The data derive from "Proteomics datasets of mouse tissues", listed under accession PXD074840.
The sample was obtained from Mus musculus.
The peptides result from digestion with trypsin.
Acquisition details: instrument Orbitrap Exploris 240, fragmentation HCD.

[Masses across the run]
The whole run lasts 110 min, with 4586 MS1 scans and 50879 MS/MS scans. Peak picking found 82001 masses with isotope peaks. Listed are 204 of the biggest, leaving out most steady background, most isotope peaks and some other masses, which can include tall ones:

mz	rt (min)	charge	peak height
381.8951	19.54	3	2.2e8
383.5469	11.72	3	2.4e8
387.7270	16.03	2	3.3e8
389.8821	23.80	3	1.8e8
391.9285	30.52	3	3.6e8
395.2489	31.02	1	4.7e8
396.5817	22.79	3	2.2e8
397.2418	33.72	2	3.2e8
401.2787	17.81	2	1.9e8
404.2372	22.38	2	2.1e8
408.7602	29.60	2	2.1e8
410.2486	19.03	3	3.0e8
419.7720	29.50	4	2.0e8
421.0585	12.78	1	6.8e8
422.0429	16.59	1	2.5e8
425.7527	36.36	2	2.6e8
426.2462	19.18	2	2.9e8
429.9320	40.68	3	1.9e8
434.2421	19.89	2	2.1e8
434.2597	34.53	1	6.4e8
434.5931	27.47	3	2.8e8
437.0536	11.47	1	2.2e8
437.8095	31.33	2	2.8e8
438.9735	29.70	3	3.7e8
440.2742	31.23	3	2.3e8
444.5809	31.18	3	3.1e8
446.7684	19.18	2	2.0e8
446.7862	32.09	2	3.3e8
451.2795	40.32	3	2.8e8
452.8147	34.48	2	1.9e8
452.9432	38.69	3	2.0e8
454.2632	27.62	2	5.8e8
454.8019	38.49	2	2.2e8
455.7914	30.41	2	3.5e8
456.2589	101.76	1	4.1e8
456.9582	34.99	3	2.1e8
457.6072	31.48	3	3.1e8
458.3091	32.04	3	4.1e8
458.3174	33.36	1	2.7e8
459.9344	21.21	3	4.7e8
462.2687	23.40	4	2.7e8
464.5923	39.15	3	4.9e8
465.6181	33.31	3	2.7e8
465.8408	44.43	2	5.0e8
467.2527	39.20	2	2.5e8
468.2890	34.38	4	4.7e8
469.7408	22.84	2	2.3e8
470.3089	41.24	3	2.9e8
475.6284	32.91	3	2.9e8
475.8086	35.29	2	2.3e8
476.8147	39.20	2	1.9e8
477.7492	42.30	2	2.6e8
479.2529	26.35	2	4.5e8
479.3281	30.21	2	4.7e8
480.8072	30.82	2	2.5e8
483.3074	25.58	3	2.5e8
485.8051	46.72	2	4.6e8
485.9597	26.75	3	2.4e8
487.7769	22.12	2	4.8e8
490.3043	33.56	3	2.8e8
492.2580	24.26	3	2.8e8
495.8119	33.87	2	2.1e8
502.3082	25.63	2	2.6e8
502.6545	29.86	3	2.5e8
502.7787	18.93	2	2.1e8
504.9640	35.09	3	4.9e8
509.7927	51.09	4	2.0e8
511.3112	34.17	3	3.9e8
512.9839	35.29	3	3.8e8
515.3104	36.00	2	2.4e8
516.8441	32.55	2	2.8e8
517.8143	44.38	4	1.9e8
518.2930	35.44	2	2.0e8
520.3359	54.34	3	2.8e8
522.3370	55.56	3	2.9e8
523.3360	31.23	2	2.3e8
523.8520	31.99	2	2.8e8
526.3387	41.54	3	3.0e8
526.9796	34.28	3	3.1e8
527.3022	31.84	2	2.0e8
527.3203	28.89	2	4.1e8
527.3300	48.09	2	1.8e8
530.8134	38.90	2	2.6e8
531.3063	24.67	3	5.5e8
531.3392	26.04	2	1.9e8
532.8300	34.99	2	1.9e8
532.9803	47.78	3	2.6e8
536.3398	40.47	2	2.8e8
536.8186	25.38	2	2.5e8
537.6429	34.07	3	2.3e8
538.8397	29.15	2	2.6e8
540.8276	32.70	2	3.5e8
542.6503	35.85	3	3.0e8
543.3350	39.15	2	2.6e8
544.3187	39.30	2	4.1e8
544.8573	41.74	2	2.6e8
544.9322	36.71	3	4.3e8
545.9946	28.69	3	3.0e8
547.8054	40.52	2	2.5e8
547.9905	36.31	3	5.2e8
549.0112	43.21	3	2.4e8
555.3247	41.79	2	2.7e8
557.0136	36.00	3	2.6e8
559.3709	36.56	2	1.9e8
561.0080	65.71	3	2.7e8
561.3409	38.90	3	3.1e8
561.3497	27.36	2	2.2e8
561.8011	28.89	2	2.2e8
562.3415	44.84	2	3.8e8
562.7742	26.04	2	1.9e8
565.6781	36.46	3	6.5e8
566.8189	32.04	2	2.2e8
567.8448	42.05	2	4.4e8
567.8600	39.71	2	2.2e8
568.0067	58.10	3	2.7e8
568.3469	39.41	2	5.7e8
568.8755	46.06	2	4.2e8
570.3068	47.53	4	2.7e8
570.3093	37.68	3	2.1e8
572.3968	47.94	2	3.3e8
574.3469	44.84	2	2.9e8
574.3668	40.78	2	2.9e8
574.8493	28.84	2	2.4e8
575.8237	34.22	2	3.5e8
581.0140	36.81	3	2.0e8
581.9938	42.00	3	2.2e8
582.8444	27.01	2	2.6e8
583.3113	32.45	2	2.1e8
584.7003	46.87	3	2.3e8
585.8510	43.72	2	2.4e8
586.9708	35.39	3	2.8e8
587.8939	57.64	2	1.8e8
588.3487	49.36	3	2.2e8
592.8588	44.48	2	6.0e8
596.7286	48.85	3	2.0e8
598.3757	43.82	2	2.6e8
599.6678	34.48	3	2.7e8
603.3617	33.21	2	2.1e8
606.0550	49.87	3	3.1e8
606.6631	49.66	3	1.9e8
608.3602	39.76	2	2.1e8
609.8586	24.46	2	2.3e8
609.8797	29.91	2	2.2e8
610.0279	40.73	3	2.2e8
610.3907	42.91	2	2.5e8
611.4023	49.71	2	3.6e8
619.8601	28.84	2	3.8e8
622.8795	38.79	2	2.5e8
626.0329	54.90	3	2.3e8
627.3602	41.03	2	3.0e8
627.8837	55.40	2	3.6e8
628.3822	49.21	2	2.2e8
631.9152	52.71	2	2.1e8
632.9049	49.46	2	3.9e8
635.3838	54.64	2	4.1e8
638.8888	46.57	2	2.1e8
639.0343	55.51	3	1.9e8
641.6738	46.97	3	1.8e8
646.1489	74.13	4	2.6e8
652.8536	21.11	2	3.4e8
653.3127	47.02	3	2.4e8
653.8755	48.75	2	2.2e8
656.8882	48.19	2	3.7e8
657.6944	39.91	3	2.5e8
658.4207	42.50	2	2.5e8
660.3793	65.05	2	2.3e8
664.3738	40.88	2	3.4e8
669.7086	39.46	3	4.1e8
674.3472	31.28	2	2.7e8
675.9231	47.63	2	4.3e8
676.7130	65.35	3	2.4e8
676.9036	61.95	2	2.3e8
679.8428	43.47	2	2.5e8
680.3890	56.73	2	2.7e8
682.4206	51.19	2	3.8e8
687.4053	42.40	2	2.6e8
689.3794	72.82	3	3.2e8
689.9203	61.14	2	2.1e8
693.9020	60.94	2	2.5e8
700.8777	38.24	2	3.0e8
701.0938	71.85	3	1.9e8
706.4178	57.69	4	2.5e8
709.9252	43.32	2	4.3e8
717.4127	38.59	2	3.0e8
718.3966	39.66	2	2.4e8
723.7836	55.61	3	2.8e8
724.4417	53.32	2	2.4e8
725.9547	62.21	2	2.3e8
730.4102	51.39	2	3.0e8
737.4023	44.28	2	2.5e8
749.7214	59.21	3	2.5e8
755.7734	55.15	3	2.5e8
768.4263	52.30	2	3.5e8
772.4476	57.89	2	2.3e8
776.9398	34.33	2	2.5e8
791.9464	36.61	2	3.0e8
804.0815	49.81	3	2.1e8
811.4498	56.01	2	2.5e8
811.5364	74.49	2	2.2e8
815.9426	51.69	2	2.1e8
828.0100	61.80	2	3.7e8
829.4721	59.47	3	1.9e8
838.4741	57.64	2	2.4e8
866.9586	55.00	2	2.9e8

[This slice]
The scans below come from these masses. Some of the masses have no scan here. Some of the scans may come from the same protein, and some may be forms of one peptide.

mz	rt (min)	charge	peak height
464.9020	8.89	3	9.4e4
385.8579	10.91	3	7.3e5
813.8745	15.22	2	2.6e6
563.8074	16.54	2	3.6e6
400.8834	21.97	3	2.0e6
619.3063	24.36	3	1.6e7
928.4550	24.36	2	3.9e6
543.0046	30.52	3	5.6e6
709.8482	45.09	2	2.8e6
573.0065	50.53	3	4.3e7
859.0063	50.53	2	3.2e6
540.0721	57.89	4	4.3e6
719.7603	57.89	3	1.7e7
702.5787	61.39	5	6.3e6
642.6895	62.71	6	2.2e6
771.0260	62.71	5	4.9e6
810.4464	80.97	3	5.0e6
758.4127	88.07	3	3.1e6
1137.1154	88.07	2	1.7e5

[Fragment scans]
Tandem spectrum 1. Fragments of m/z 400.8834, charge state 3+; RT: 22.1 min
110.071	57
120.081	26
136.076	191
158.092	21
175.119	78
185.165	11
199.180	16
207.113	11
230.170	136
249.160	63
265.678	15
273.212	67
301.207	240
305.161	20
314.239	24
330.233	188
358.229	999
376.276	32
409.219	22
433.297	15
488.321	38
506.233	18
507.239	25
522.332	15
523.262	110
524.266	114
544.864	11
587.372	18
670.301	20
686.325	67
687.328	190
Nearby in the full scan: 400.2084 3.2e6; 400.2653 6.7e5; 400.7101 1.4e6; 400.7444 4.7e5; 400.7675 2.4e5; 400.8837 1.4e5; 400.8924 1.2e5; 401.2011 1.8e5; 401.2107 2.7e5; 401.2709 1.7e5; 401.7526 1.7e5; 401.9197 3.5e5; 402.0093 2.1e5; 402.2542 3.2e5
Rank 1: none found

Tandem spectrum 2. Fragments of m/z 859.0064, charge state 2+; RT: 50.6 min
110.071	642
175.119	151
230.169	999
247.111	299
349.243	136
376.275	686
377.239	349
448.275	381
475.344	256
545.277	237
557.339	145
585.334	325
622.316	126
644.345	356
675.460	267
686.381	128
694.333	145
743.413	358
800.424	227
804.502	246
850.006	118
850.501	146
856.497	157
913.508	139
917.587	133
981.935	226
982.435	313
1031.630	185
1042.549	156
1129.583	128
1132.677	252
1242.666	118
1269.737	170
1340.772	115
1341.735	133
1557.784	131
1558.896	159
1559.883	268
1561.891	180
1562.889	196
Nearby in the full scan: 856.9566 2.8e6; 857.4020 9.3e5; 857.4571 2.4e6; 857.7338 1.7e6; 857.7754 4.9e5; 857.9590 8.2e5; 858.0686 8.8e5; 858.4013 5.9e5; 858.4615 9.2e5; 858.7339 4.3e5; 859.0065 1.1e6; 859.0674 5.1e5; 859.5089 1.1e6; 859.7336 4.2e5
Rank 1: [TMT6plex]-FAHTNIESLVK[TMT6plex] [0.99]
Annotated peaks:
110.071 → imm H
230.169 → cleaved tag
349.243 → a1
376.275 → y1
377.239 → b1
448.275 → b2
475.344 → y2
557.339 → a3
585.334 → b3
675.460 → y4
686.381 → b4
800.424 → b5
804.502 → y5
850.006 → parent-H2O 2+
850.501 → parent-H2O 2+ 13C
913.508 → b6
917.587 → y6
1031.630 → y7
1042.549 → b7
1129.583 → b8
1132.677 → y8
1242.666 → b9
1269.737 → y9
1340.772 → y10
1341.735 → b10
Probable co-eluting peptide: [TMT6plex]-DAEVVLC[Carbamidomethyl]GGTESMSQSPYC[Carbamidomethyl]VR, charge 3, m/z 858.73; its peaks: y1 175.119, b3 545.277, b4 644.345, y5 694.333, b5 743.413, b6 856.497

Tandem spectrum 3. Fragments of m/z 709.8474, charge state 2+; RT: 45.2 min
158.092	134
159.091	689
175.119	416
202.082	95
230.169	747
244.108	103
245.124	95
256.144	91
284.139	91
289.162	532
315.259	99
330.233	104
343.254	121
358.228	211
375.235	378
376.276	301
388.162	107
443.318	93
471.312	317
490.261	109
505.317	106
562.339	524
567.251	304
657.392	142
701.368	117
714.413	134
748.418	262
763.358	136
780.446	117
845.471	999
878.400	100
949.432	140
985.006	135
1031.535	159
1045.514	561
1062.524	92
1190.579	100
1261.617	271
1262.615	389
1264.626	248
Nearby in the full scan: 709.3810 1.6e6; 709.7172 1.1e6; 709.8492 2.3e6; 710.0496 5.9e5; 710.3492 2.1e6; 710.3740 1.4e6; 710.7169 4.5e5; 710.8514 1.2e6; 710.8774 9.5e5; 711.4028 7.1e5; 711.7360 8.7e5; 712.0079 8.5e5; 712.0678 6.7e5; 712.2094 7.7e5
Rank 1: NSWGEPWGEK[TMT6plex] [0.99]
Annotated peaks:
159.091 → imm W
202.082 → b2
230.169 → cleaved tag
376.276 → y1
388.162 → b3
505.317 → y2
562.339 → y3
748.418 → y4
845.471 → y5
1031.535 → y7

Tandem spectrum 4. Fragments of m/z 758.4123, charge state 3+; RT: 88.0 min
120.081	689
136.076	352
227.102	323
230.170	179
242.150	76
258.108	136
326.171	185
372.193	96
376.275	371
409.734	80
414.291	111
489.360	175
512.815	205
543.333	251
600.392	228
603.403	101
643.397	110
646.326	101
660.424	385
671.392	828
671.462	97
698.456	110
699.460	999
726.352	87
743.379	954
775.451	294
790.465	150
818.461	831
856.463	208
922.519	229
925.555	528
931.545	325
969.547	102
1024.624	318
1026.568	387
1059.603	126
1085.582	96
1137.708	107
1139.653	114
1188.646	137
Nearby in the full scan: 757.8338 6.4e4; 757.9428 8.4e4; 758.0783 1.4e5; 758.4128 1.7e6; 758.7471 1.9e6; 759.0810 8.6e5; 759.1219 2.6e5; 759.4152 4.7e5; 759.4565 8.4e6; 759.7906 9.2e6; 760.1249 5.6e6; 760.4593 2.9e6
Rank 1: [TMT6plex]-ALEQFLQEYFDGNLK[TMT6plex] [0.99]
Annotated peaks:
120.081 → imm F
136.076 → imm Y
230.170 → cleaved tag
242.150 → internal LQ
258.108 → internal EQ
376.275 → y1
414.291 → b2
489.360 → y2
543.333 → b3
603.403 → y3
643.397 → y4-NH3
660.424 → y4
671.392 → b4
775.451 → y5
790.465 → a5
818.461 → b5
922.519 → y6
931.545 → b6
1059.603 → b7
1085.582 → y7
1188.646 → b8

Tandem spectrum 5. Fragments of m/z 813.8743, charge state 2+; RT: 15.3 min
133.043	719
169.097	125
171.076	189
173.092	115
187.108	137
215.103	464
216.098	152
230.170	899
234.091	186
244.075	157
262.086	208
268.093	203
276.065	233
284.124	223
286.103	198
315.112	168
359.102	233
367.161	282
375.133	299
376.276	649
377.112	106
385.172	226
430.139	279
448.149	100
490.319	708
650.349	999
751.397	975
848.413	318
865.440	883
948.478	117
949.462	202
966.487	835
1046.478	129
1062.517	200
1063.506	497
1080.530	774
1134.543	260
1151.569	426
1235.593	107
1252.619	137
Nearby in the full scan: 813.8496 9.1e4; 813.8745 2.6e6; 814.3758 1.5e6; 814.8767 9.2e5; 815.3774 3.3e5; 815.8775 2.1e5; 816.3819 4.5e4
Rank 1: VDC[Carbamidomethyl]TANTNTC[Carbamidomethyl]NK[TMT6plex] [0.99]
Annotated peaks:
133.043 → imm C(cam)
173.092 → internal TA
187.108 → a2
215.103 → b2
216.098 → internal NT
230.170 → cleaved tag
234.091 → internal C[Carbamidomethyl]T-CO
244.075 → internal C[Carbamidomethyl]T-H2O
262.086 → internal C[Carbamidomethyl]T
276.065 → internal DC[Carbamidomethyl]
359.102 → internal DC[Carbamidomethyl]T-H2O
375.133 → b3
376.276 → y1
377.112 → internal DC[Carbamidomethyl]T
448.149 → internal DC[Carbamidomethyl]TA
490.319 → y2
650.349 → y3
751.397 → y4
848.413 → y5-NH3
865.440 → y5
948.478 → y6-H2O
949.462 → y6-NH3
966.487 → y6
1062.517 → y7-H2O
1063.506 → y7-NH3
1080.530 → y7
1134.543 → y8-NH3
1151.569 → y8
1235.593 → y9-NH3
1252.619 → y9

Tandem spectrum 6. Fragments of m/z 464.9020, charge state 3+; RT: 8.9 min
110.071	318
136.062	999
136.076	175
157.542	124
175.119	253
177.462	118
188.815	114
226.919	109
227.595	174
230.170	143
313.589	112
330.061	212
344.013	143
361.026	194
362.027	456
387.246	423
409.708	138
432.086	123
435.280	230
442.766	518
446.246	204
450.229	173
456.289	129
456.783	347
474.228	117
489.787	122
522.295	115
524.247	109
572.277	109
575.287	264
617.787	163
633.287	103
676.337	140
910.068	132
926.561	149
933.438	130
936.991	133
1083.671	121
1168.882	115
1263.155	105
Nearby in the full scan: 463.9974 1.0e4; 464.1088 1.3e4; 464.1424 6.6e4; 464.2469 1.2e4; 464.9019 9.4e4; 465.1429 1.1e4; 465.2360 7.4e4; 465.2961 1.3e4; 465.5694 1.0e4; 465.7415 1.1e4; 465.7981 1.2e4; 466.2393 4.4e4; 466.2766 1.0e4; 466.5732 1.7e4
Rank 1: [TMT6plex]-SEETQERER [0.80]
Annotated peaks:
175.119 → y1
230.170 → cleaved tag
409.708 → y6 2+
446.246 → b2
474.228 → y7 2+
572.277 → y4-NH3
575.287 → b3
676.337 → b4
933.438 → b6

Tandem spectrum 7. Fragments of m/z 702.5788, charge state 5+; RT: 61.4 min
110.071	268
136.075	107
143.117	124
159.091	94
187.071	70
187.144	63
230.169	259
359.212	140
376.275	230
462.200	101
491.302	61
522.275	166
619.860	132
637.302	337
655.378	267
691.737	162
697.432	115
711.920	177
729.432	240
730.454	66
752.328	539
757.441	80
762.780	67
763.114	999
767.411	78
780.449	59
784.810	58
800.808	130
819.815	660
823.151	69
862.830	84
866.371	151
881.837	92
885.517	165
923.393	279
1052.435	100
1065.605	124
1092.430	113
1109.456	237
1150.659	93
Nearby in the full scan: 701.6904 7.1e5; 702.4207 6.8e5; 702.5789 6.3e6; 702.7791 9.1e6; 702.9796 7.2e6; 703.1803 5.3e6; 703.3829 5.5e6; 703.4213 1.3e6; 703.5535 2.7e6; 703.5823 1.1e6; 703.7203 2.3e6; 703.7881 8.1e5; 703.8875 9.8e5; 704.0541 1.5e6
Rank 1: [TMT6plex]-EYDDNGEGITIFRPLHLANK[TMT6plex]FEDK[TMT6plex] [0.99]
Annotated peaks:
110.071 → imm H
136.075 → imm Y
187.071 → internal GE
230.169 → cleaved tag
359.212 → b1
376.275 → y1
491.302 → y2
522.275 → b2
619.860 → y6 2+
637.302 → b3
655.378 → y7 2+
691.737 → y13 3+
711.920 → y8 2+
729.432 → y14 3+
752.328 → b4
763.114 → y15 3+
767.411 → y4
780.449 → y9 2+
800.808 → y16 3+
819.815 → y17 3+
862.830 → y18 3+
866.371 → b5
881.837 → y19 3+
885.517 → y11 2+
923.393 → b6
1052.435 → b7
1092.430 → b8-NH3
1109.456 → b8

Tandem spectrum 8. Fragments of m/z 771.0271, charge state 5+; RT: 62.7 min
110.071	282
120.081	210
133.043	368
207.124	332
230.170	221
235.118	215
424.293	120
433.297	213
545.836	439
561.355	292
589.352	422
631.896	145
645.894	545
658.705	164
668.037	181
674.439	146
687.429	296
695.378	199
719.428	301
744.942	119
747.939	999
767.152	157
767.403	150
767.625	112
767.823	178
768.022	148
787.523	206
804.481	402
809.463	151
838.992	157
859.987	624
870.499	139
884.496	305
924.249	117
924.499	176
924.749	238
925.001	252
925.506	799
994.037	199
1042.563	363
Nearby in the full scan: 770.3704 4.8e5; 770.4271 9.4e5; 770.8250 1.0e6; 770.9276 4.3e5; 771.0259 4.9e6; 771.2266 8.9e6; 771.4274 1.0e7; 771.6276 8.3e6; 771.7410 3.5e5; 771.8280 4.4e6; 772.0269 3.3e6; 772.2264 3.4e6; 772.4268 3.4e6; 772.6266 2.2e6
Rank 1: [TMT6plex]-K[TMT6plex]FIQDSIFGLC[Carbamidomethyl]PHMTEDNK[TMT6plex]DLIQGK[TMT6plex] [0.99]
Annotated peaks:
110.071 → imm H
120.081 → imm F
133.043 → imm C(cam)
207.124 → internal PH-CO
230.170 → cleaved tag
235.118 → internal PH
424.293 → b3 2+
433.297 → y2
545.836 → b5 2+
561.355 → y3
589.352 → b6 2+
645.894 → b7 2+
668.037 → b13 3+
674.439 → y4
687.429 → y8 2+
695.378 → y14 3+
719.428 → b8 2+
744.942 → y9 2+
747.939 → b9 2+
767.625 → parent-NH3 5+
767.823 → parent-NH3 5+ 13C
768.022 → parent-NH3 5+ 13C2
787.523 → y5
804.481 → b10 2+
809.463 → y10 2+
859.987 → y11 2+
884.496 → b11 2+
925.506 → y12 2+
994.037 → y13 2+
1042.563 → y14 2+

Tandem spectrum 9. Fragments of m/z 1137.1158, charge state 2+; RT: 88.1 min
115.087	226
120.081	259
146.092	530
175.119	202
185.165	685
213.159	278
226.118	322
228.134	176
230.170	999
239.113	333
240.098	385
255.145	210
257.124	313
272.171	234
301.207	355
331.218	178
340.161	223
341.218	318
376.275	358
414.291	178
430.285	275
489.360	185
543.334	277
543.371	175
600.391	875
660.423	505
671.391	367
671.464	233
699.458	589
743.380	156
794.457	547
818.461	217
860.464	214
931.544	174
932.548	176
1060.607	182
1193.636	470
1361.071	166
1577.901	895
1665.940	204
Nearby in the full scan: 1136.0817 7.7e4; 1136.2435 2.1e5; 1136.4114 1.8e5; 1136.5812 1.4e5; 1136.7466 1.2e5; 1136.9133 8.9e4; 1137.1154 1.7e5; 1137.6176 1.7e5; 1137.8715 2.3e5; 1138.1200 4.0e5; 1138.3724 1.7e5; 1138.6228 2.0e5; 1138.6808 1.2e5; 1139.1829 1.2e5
Same neutral mass as scan 4, at another charge and at about the same time. The peaks in common include scan 4's b2, b3, b4, b5, b6, y1, y2 and y4.
Rank 1: [TMT6plex]-ALEQFLQEYFDGNLK[TMT6plex] [0.99]
Annotated peaks:
120.081 → imm F
230.170 → cleaved tag
301.207 → b1
376.275 → y1
414.291 → b2
489.360 → y2
543.334 → b3
660.423 → y4
671.391 → b4
818.461 → b5
931.544 → b6
932.548 → b6 13C

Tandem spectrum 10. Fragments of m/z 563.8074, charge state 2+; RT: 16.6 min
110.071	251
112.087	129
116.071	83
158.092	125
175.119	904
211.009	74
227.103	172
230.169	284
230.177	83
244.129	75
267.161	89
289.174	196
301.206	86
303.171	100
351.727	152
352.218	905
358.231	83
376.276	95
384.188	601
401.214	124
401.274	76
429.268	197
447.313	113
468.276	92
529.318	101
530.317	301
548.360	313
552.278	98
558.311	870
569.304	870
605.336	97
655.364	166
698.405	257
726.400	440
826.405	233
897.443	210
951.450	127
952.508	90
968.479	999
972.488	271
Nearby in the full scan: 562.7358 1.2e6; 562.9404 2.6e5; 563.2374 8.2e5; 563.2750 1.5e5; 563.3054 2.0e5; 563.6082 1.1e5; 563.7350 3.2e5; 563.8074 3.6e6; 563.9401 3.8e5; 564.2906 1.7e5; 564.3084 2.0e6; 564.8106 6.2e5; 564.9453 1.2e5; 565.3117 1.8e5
Rank 1: [TMT6plex]-AGAEPAPER [0.99]
Annotated peaks:
112.087 → imm R-NH3
158.092 → y1-NH3
175.119 → y1
227.103 → internal EP
230.169 → cleaved tag
301.206 → b1
358.231 → b2
384.188 → y3-NH3
401.214 → y3
401.274 → a3
429.268 → b3
530.317 → a4
552.278 → y5-NH3
558.311 → b4
569.304 → y5
655.364 → b5
698.405 → a6
726.400 → b6
826.405 → y8
952.508 → b8

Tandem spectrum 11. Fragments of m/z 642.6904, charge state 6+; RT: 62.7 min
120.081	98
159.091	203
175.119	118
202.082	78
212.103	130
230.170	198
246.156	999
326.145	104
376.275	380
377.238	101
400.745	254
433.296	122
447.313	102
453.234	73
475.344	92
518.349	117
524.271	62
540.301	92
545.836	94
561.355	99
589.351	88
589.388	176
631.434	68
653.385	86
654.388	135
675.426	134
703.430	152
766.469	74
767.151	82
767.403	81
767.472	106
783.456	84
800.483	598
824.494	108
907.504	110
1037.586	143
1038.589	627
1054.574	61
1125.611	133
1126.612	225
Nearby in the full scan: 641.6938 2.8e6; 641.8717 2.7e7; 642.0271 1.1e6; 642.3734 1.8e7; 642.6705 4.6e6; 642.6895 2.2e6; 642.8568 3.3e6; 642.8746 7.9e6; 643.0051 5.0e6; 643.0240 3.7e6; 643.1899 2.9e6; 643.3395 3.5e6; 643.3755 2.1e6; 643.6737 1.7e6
The same neutral mass as scan 8, in a different charge state and at about the same time. The peaks in common include scan 8's b5 2+, b6 2+, y2 and y3.
Rank 1: [TMT6plex]-K[TMT6plex]FIQDSIFGLC[Carbamidomethyl]PHMTEDNK[TMT6plex]DLIQGK[TMT6plex] [0.60]
Annotated peaks:
120.081 → imm F
230.170 → cleaved tag
376.275 → y1
433.296 → y2
545.836 → b5 2+
561.355 → y3
589.351 → b6 2+

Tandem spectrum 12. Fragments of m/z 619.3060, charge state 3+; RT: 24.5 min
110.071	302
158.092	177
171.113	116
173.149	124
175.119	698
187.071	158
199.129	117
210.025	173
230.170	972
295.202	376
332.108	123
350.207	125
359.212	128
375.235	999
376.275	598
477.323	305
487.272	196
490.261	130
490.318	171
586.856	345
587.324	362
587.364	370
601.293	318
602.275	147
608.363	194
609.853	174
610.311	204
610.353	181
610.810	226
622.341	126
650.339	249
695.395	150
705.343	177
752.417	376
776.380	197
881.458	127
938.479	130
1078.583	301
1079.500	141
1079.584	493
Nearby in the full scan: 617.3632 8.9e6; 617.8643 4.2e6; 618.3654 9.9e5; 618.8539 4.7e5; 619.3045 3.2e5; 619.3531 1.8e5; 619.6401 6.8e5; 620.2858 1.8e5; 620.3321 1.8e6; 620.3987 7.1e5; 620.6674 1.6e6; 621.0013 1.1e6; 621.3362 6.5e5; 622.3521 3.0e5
Rank 1: [TMT6plex]-VDC[Carbamidomethyl]TANTNTC[Carbamidomethyl]NK[TMT6plex] [0.90]
Annotated peaks:
230.170 → cleaved tag
376.275 → y1
490.318 → y2
705.343 → b4
776.380 → b5

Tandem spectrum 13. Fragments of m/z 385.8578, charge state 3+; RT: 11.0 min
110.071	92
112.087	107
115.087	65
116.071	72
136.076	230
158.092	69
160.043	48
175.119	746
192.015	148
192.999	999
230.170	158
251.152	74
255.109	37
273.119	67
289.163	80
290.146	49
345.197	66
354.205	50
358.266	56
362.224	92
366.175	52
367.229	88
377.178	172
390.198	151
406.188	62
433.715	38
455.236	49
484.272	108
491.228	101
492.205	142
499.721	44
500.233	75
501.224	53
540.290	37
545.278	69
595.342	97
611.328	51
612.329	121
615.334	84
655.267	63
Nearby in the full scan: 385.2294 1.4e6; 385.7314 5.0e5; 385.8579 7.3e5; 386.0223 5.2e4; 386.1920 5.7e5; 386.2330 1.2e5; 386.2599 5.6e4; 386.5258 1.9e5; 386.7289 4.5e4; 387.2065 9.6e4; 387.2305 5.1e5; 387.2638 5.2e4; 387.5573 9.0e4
Rank 1: [TMT6plex]-DRYDSDR [0.99]
Annotated peaks:
112.087 → imm R-NH3
136.076 → imm Y
158.092 → y1-NH3
175.119 → y1
230.170 → cleaved tag
251.152 → b2 2+
273.119 → y2-NH3
290.146 → y2
345.197 → b1
377.178 → y3
390.198 → b4 2+
406.188 → y6 2+
433.715 → b5 2+
484.272 → b2-NH3
491.228 → b6 2+
492.205 → y4
655.267 → y5

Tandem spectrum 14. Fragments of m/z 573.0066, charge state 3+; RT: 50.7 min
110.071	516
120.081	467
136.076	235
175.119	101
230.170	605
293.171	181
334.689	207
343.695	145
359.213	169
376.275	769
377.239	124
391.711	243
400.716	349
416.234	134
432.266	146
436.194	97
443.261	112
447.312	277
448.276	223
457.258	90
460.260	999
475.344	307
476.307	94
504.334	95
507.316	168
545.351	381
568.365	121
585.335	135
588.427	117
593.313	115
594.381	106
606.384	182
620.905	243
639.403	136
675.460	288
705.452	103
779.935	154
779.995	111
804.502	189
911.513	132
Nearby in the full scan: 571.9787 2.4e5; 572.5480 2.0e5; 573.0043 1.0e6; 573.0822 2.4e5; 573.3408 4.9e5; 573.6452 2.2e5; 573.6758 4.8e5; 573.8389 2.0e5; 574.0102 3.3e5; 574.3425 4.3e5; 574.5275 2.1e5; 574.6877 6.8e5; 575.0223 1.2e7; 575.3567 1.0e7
Same neutral mass as scan 2, at another charge and at about the same time. Recurring here: that scan's b1, b2, b3, y1, y2, y4 and y5.
Rank 1: [TMT6plex]-FAHTNIESLVK[TMT6plex] [0.99]
Annotated peaks:
110.071 → imm H
120.081 → imm F
230.170 → cleaved tag
293.171 → b3 2+
334.689 → b4-H2O 2+
343.695 → b4 2+
376.275 → y1
377.239 → b1
391.711 → b5-H2O 2+
400.716 → b5 2+
448.276 → b2
457.258 → b6 2+
475.344 → y2
507.316 → y7-H2O 2+
585.335 → b3
588.427 → y3
675.460 → y4
804.502 → y5

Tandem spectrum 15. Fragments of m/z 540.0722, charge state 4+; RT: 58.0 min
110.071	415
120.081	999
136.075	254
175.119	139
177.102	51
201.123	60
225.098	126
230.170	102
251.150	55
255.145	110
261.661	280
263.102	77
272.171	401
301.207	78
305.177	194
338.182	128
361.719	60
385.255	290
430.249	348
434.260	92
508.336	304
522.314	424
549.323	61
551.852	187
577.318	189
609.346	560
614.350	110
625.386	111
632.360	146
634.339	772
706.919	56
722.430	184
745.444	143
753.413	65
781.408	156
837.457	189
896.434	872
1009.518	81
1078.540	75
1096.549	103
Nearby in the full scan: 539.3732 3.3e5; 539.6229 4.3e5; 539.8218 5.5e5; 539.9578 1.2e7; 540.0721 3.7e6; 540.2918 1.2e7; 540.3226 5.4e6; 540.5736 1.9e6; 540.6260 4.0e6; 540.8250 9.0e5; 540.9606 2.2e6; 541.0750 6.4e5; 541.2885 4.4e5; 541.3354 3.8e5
Rank 1: [TMT6plex]-GFPTIYFSPANK[TMT6plex]K[TMT6plex] [0.99]
Annotated peaks:
120.081 → imm F
136.075 → imm Y
230.170 → cleaved tag
434.260 → b2
508.336 → y5 2+
551.852 → y6 2+
614.350 → b4-H2O
625.386 → y7 2+
632.360 → b4
706.919 → y8 2+
745.444 → b5
Probable co-eluting peptide: [TMT6plex]-AEFGFDLSHIPR, charge 3, m/z 539.96; its peaks: y1 175.119, y2 272.171, y3 385.255, b2 430.249, y4 522.314, b3 577.318, y5 609.346, b4 634.339, y6 722.430, b5 781.408, y7 837.457, b6 896.434, b7 1009.518, b8 1096.549

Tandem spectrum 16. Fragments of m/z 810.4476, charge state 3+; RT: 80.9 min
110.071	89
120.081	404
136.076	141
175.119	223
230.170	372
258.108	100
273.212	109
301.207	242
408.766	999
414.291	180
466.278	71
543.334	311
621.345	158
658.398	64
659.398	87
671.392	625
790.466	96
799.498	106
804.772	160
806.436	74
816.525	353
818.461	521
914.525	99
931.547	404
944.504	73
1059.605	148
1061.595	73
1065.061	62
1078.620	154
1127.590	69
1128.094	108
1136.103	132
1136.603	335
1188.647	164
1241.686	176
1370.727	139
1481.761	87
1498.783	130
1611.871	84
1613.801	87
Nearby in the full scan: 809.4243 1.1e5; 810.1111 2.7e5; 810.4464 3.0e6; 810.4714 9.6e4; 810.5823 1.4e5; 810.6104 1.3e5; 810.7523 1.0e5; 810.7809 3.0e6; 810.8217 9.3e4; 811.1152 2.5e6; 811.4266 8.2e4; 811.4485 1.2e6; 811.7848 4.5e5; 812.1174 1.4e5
Against scan 9, the neutral mass is about 156.10 Da heavier. Shared peaks include scan 9's b1, b2, b3, b4, b5 and b6. Shifted by that mass: scan 9's y4 to 816.525 (y5 here).
Rank 1: [TMT6plex]-ALEQFLQEYFDGNLK[TMT6plex]R [0.99]
Annotated peaks:
120.081 → imm F
136.076 → imm Y
175.119 → y1
230.170 → cleaved tag
258.108 → internal EQ
273.212 → a1
301.207 → b1
408.766 → y5 2+
414.291 → b2
466.278 → y6 2+
543.334 → b3
621.345 → y8 2+
671.392 → b4
790.466 → a5
799.498 → y5-NH3
804.772 → parent-NH3 3+
806.436 → y11 2+
816.525 → y5
818.461 → b5
914.525 → b6-NH3
931.547 → b6
1059.605 → b7
1061.595 → y7-NH3
1065.061 → y15 2+
1078.620 → y7
1188.647 → b8
1241.686 → y8
1370.727 → y9
1481.761 → b10-NH3
1498.783 → b10
1611.871 → y11
1613.801 → b11

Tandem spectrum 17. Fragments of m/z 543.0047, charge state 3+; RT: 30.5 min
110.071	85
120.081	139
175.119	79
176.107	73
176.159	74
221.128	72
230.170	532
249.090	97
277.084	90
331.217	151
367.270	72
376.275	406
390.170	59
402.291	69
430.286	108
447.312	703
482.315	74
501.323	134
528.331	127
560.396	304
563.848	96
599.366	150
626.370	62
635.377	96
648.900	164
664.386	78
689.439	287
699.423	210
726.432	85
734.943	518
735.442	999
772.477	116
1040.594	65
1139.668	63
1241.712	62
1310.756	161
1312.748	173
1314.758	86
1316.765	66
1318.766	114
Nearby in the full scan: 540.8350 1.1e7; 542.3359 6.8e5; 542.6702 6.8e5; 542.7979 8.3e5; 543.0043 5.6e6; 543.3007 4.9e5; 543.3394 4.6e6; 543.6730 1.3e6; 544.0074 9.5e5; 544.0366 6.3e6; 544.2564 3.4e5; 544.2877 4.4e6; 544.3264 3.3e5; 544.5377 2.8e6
Rank 1: [TMT6plex]-TVAYTEK[TMT6plex]K[TMT6plex] [0.99]
Annotated peaks:
230.170 → cleaved tag
331.217 → b1
367.270 → y2 2+
376.275 → y1
402.291 → a2
430.286 → b2
482.315 → y4 2+
501.323 → b3
563.848 → y5 2+
599.366 → y6 2+
626.370 → b7 2+
648.900 → y7 2+
664.386 → b4

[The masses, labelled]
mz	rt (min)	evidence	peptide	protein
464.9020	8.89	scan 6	[TMT6plex]-SEETQERER (uncertain)	Eif4b, if the peptide is right
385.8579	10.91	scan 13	[TMT6plex]-DRYDSDR	Eif4b
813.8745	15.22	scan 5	VDC[Carbamidomethyl]TANTNTC[Carbamidomethyl]NK[TMT6plex]	Pdia3
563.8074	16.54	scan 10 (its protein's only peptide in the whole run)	[TMT6plex]-AGAEPAPER	Kininogen, LMW (Q7M084) (rests on one peptide)
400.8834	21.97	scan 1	not assigned	-
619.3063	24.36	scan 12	[TMT6plex]-VDC[Carbamidomethyl]TANTNTC[Carbamidomethyl]NK[TMT6plex]	Pdia3
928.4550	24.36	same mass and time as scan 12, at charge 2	[TMT6plex]-VDC[Carbamidomethyl]TANTNTC[Carbamidomethyl]NK[TMT6plex]	Pdia3
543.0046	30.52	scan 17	[TMT6plex]-TVAYTEK[TMT6plex]K[TMT6plex]	Pdia3
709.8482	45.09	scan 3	NSWGEPWGEK[TMT6plex]	Ctsz
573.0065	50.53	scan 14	[TMT6plex]-FAHTNIESLVK[TMT6plex]	Pdia3
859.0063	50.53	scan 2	[TMT6plex]-FAHTNIESLVK[TMT6plex]	Pdia3
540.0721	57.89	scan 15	[TMT6plex]-GFPTIYFSPANK[TMT6plex]K[TMT6plex]	Pdia3
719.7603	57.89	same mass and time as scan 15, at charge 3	[TMT6plex]-GFPTIYFSPANK[TMT6plex]K[TMT6plex]	Pdia3
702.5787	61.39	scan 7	[TMT6plex]-EYDDNGEGITIFRPLHLANK[TMT6plex]FEDK[TMT6plex]	Pdia3
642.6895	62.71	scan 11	[TMT6plex]-K[TMT6plex]FIQDSIFGLC[Carbamidomethyl]PHMTEDNK[TMT6plex]DLIQGK[TMT6plex] (uncertain)	Pdia3, if the peptide is right
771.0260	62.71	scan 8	[TMT6plex]-K[TMT6plex]FIQDSIFGLC[Carbamidomethyl]PHMTEDNK[TMT6plex]DLIQGK[TMT6plex]	Pdia3
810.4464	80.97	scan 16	[TMT6plex]-ALEQFLQEYFDGNLK[TMT6plex]R	Pdia3
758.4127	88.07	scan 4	[TMT6plex]-ALEQFLQEYFDGNLK[TMT6plex]	Pdia3
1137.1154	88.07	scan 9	[TMT6plex]-ALEQFLQEYFDGNLK[TMT6plex]	Pdia3

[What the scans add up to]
- Scans 2, 4, 5, 7, 8, 9, 12, 14, 15, 16 and 17: 8 peptides of Protein disulfide-isomerase A3 (Pdia3, P27773). These scans cover residues 83-94, 184-226, 234-258, 348-363 and 449-461 of its 505 residues. Scan 11 may belong here too.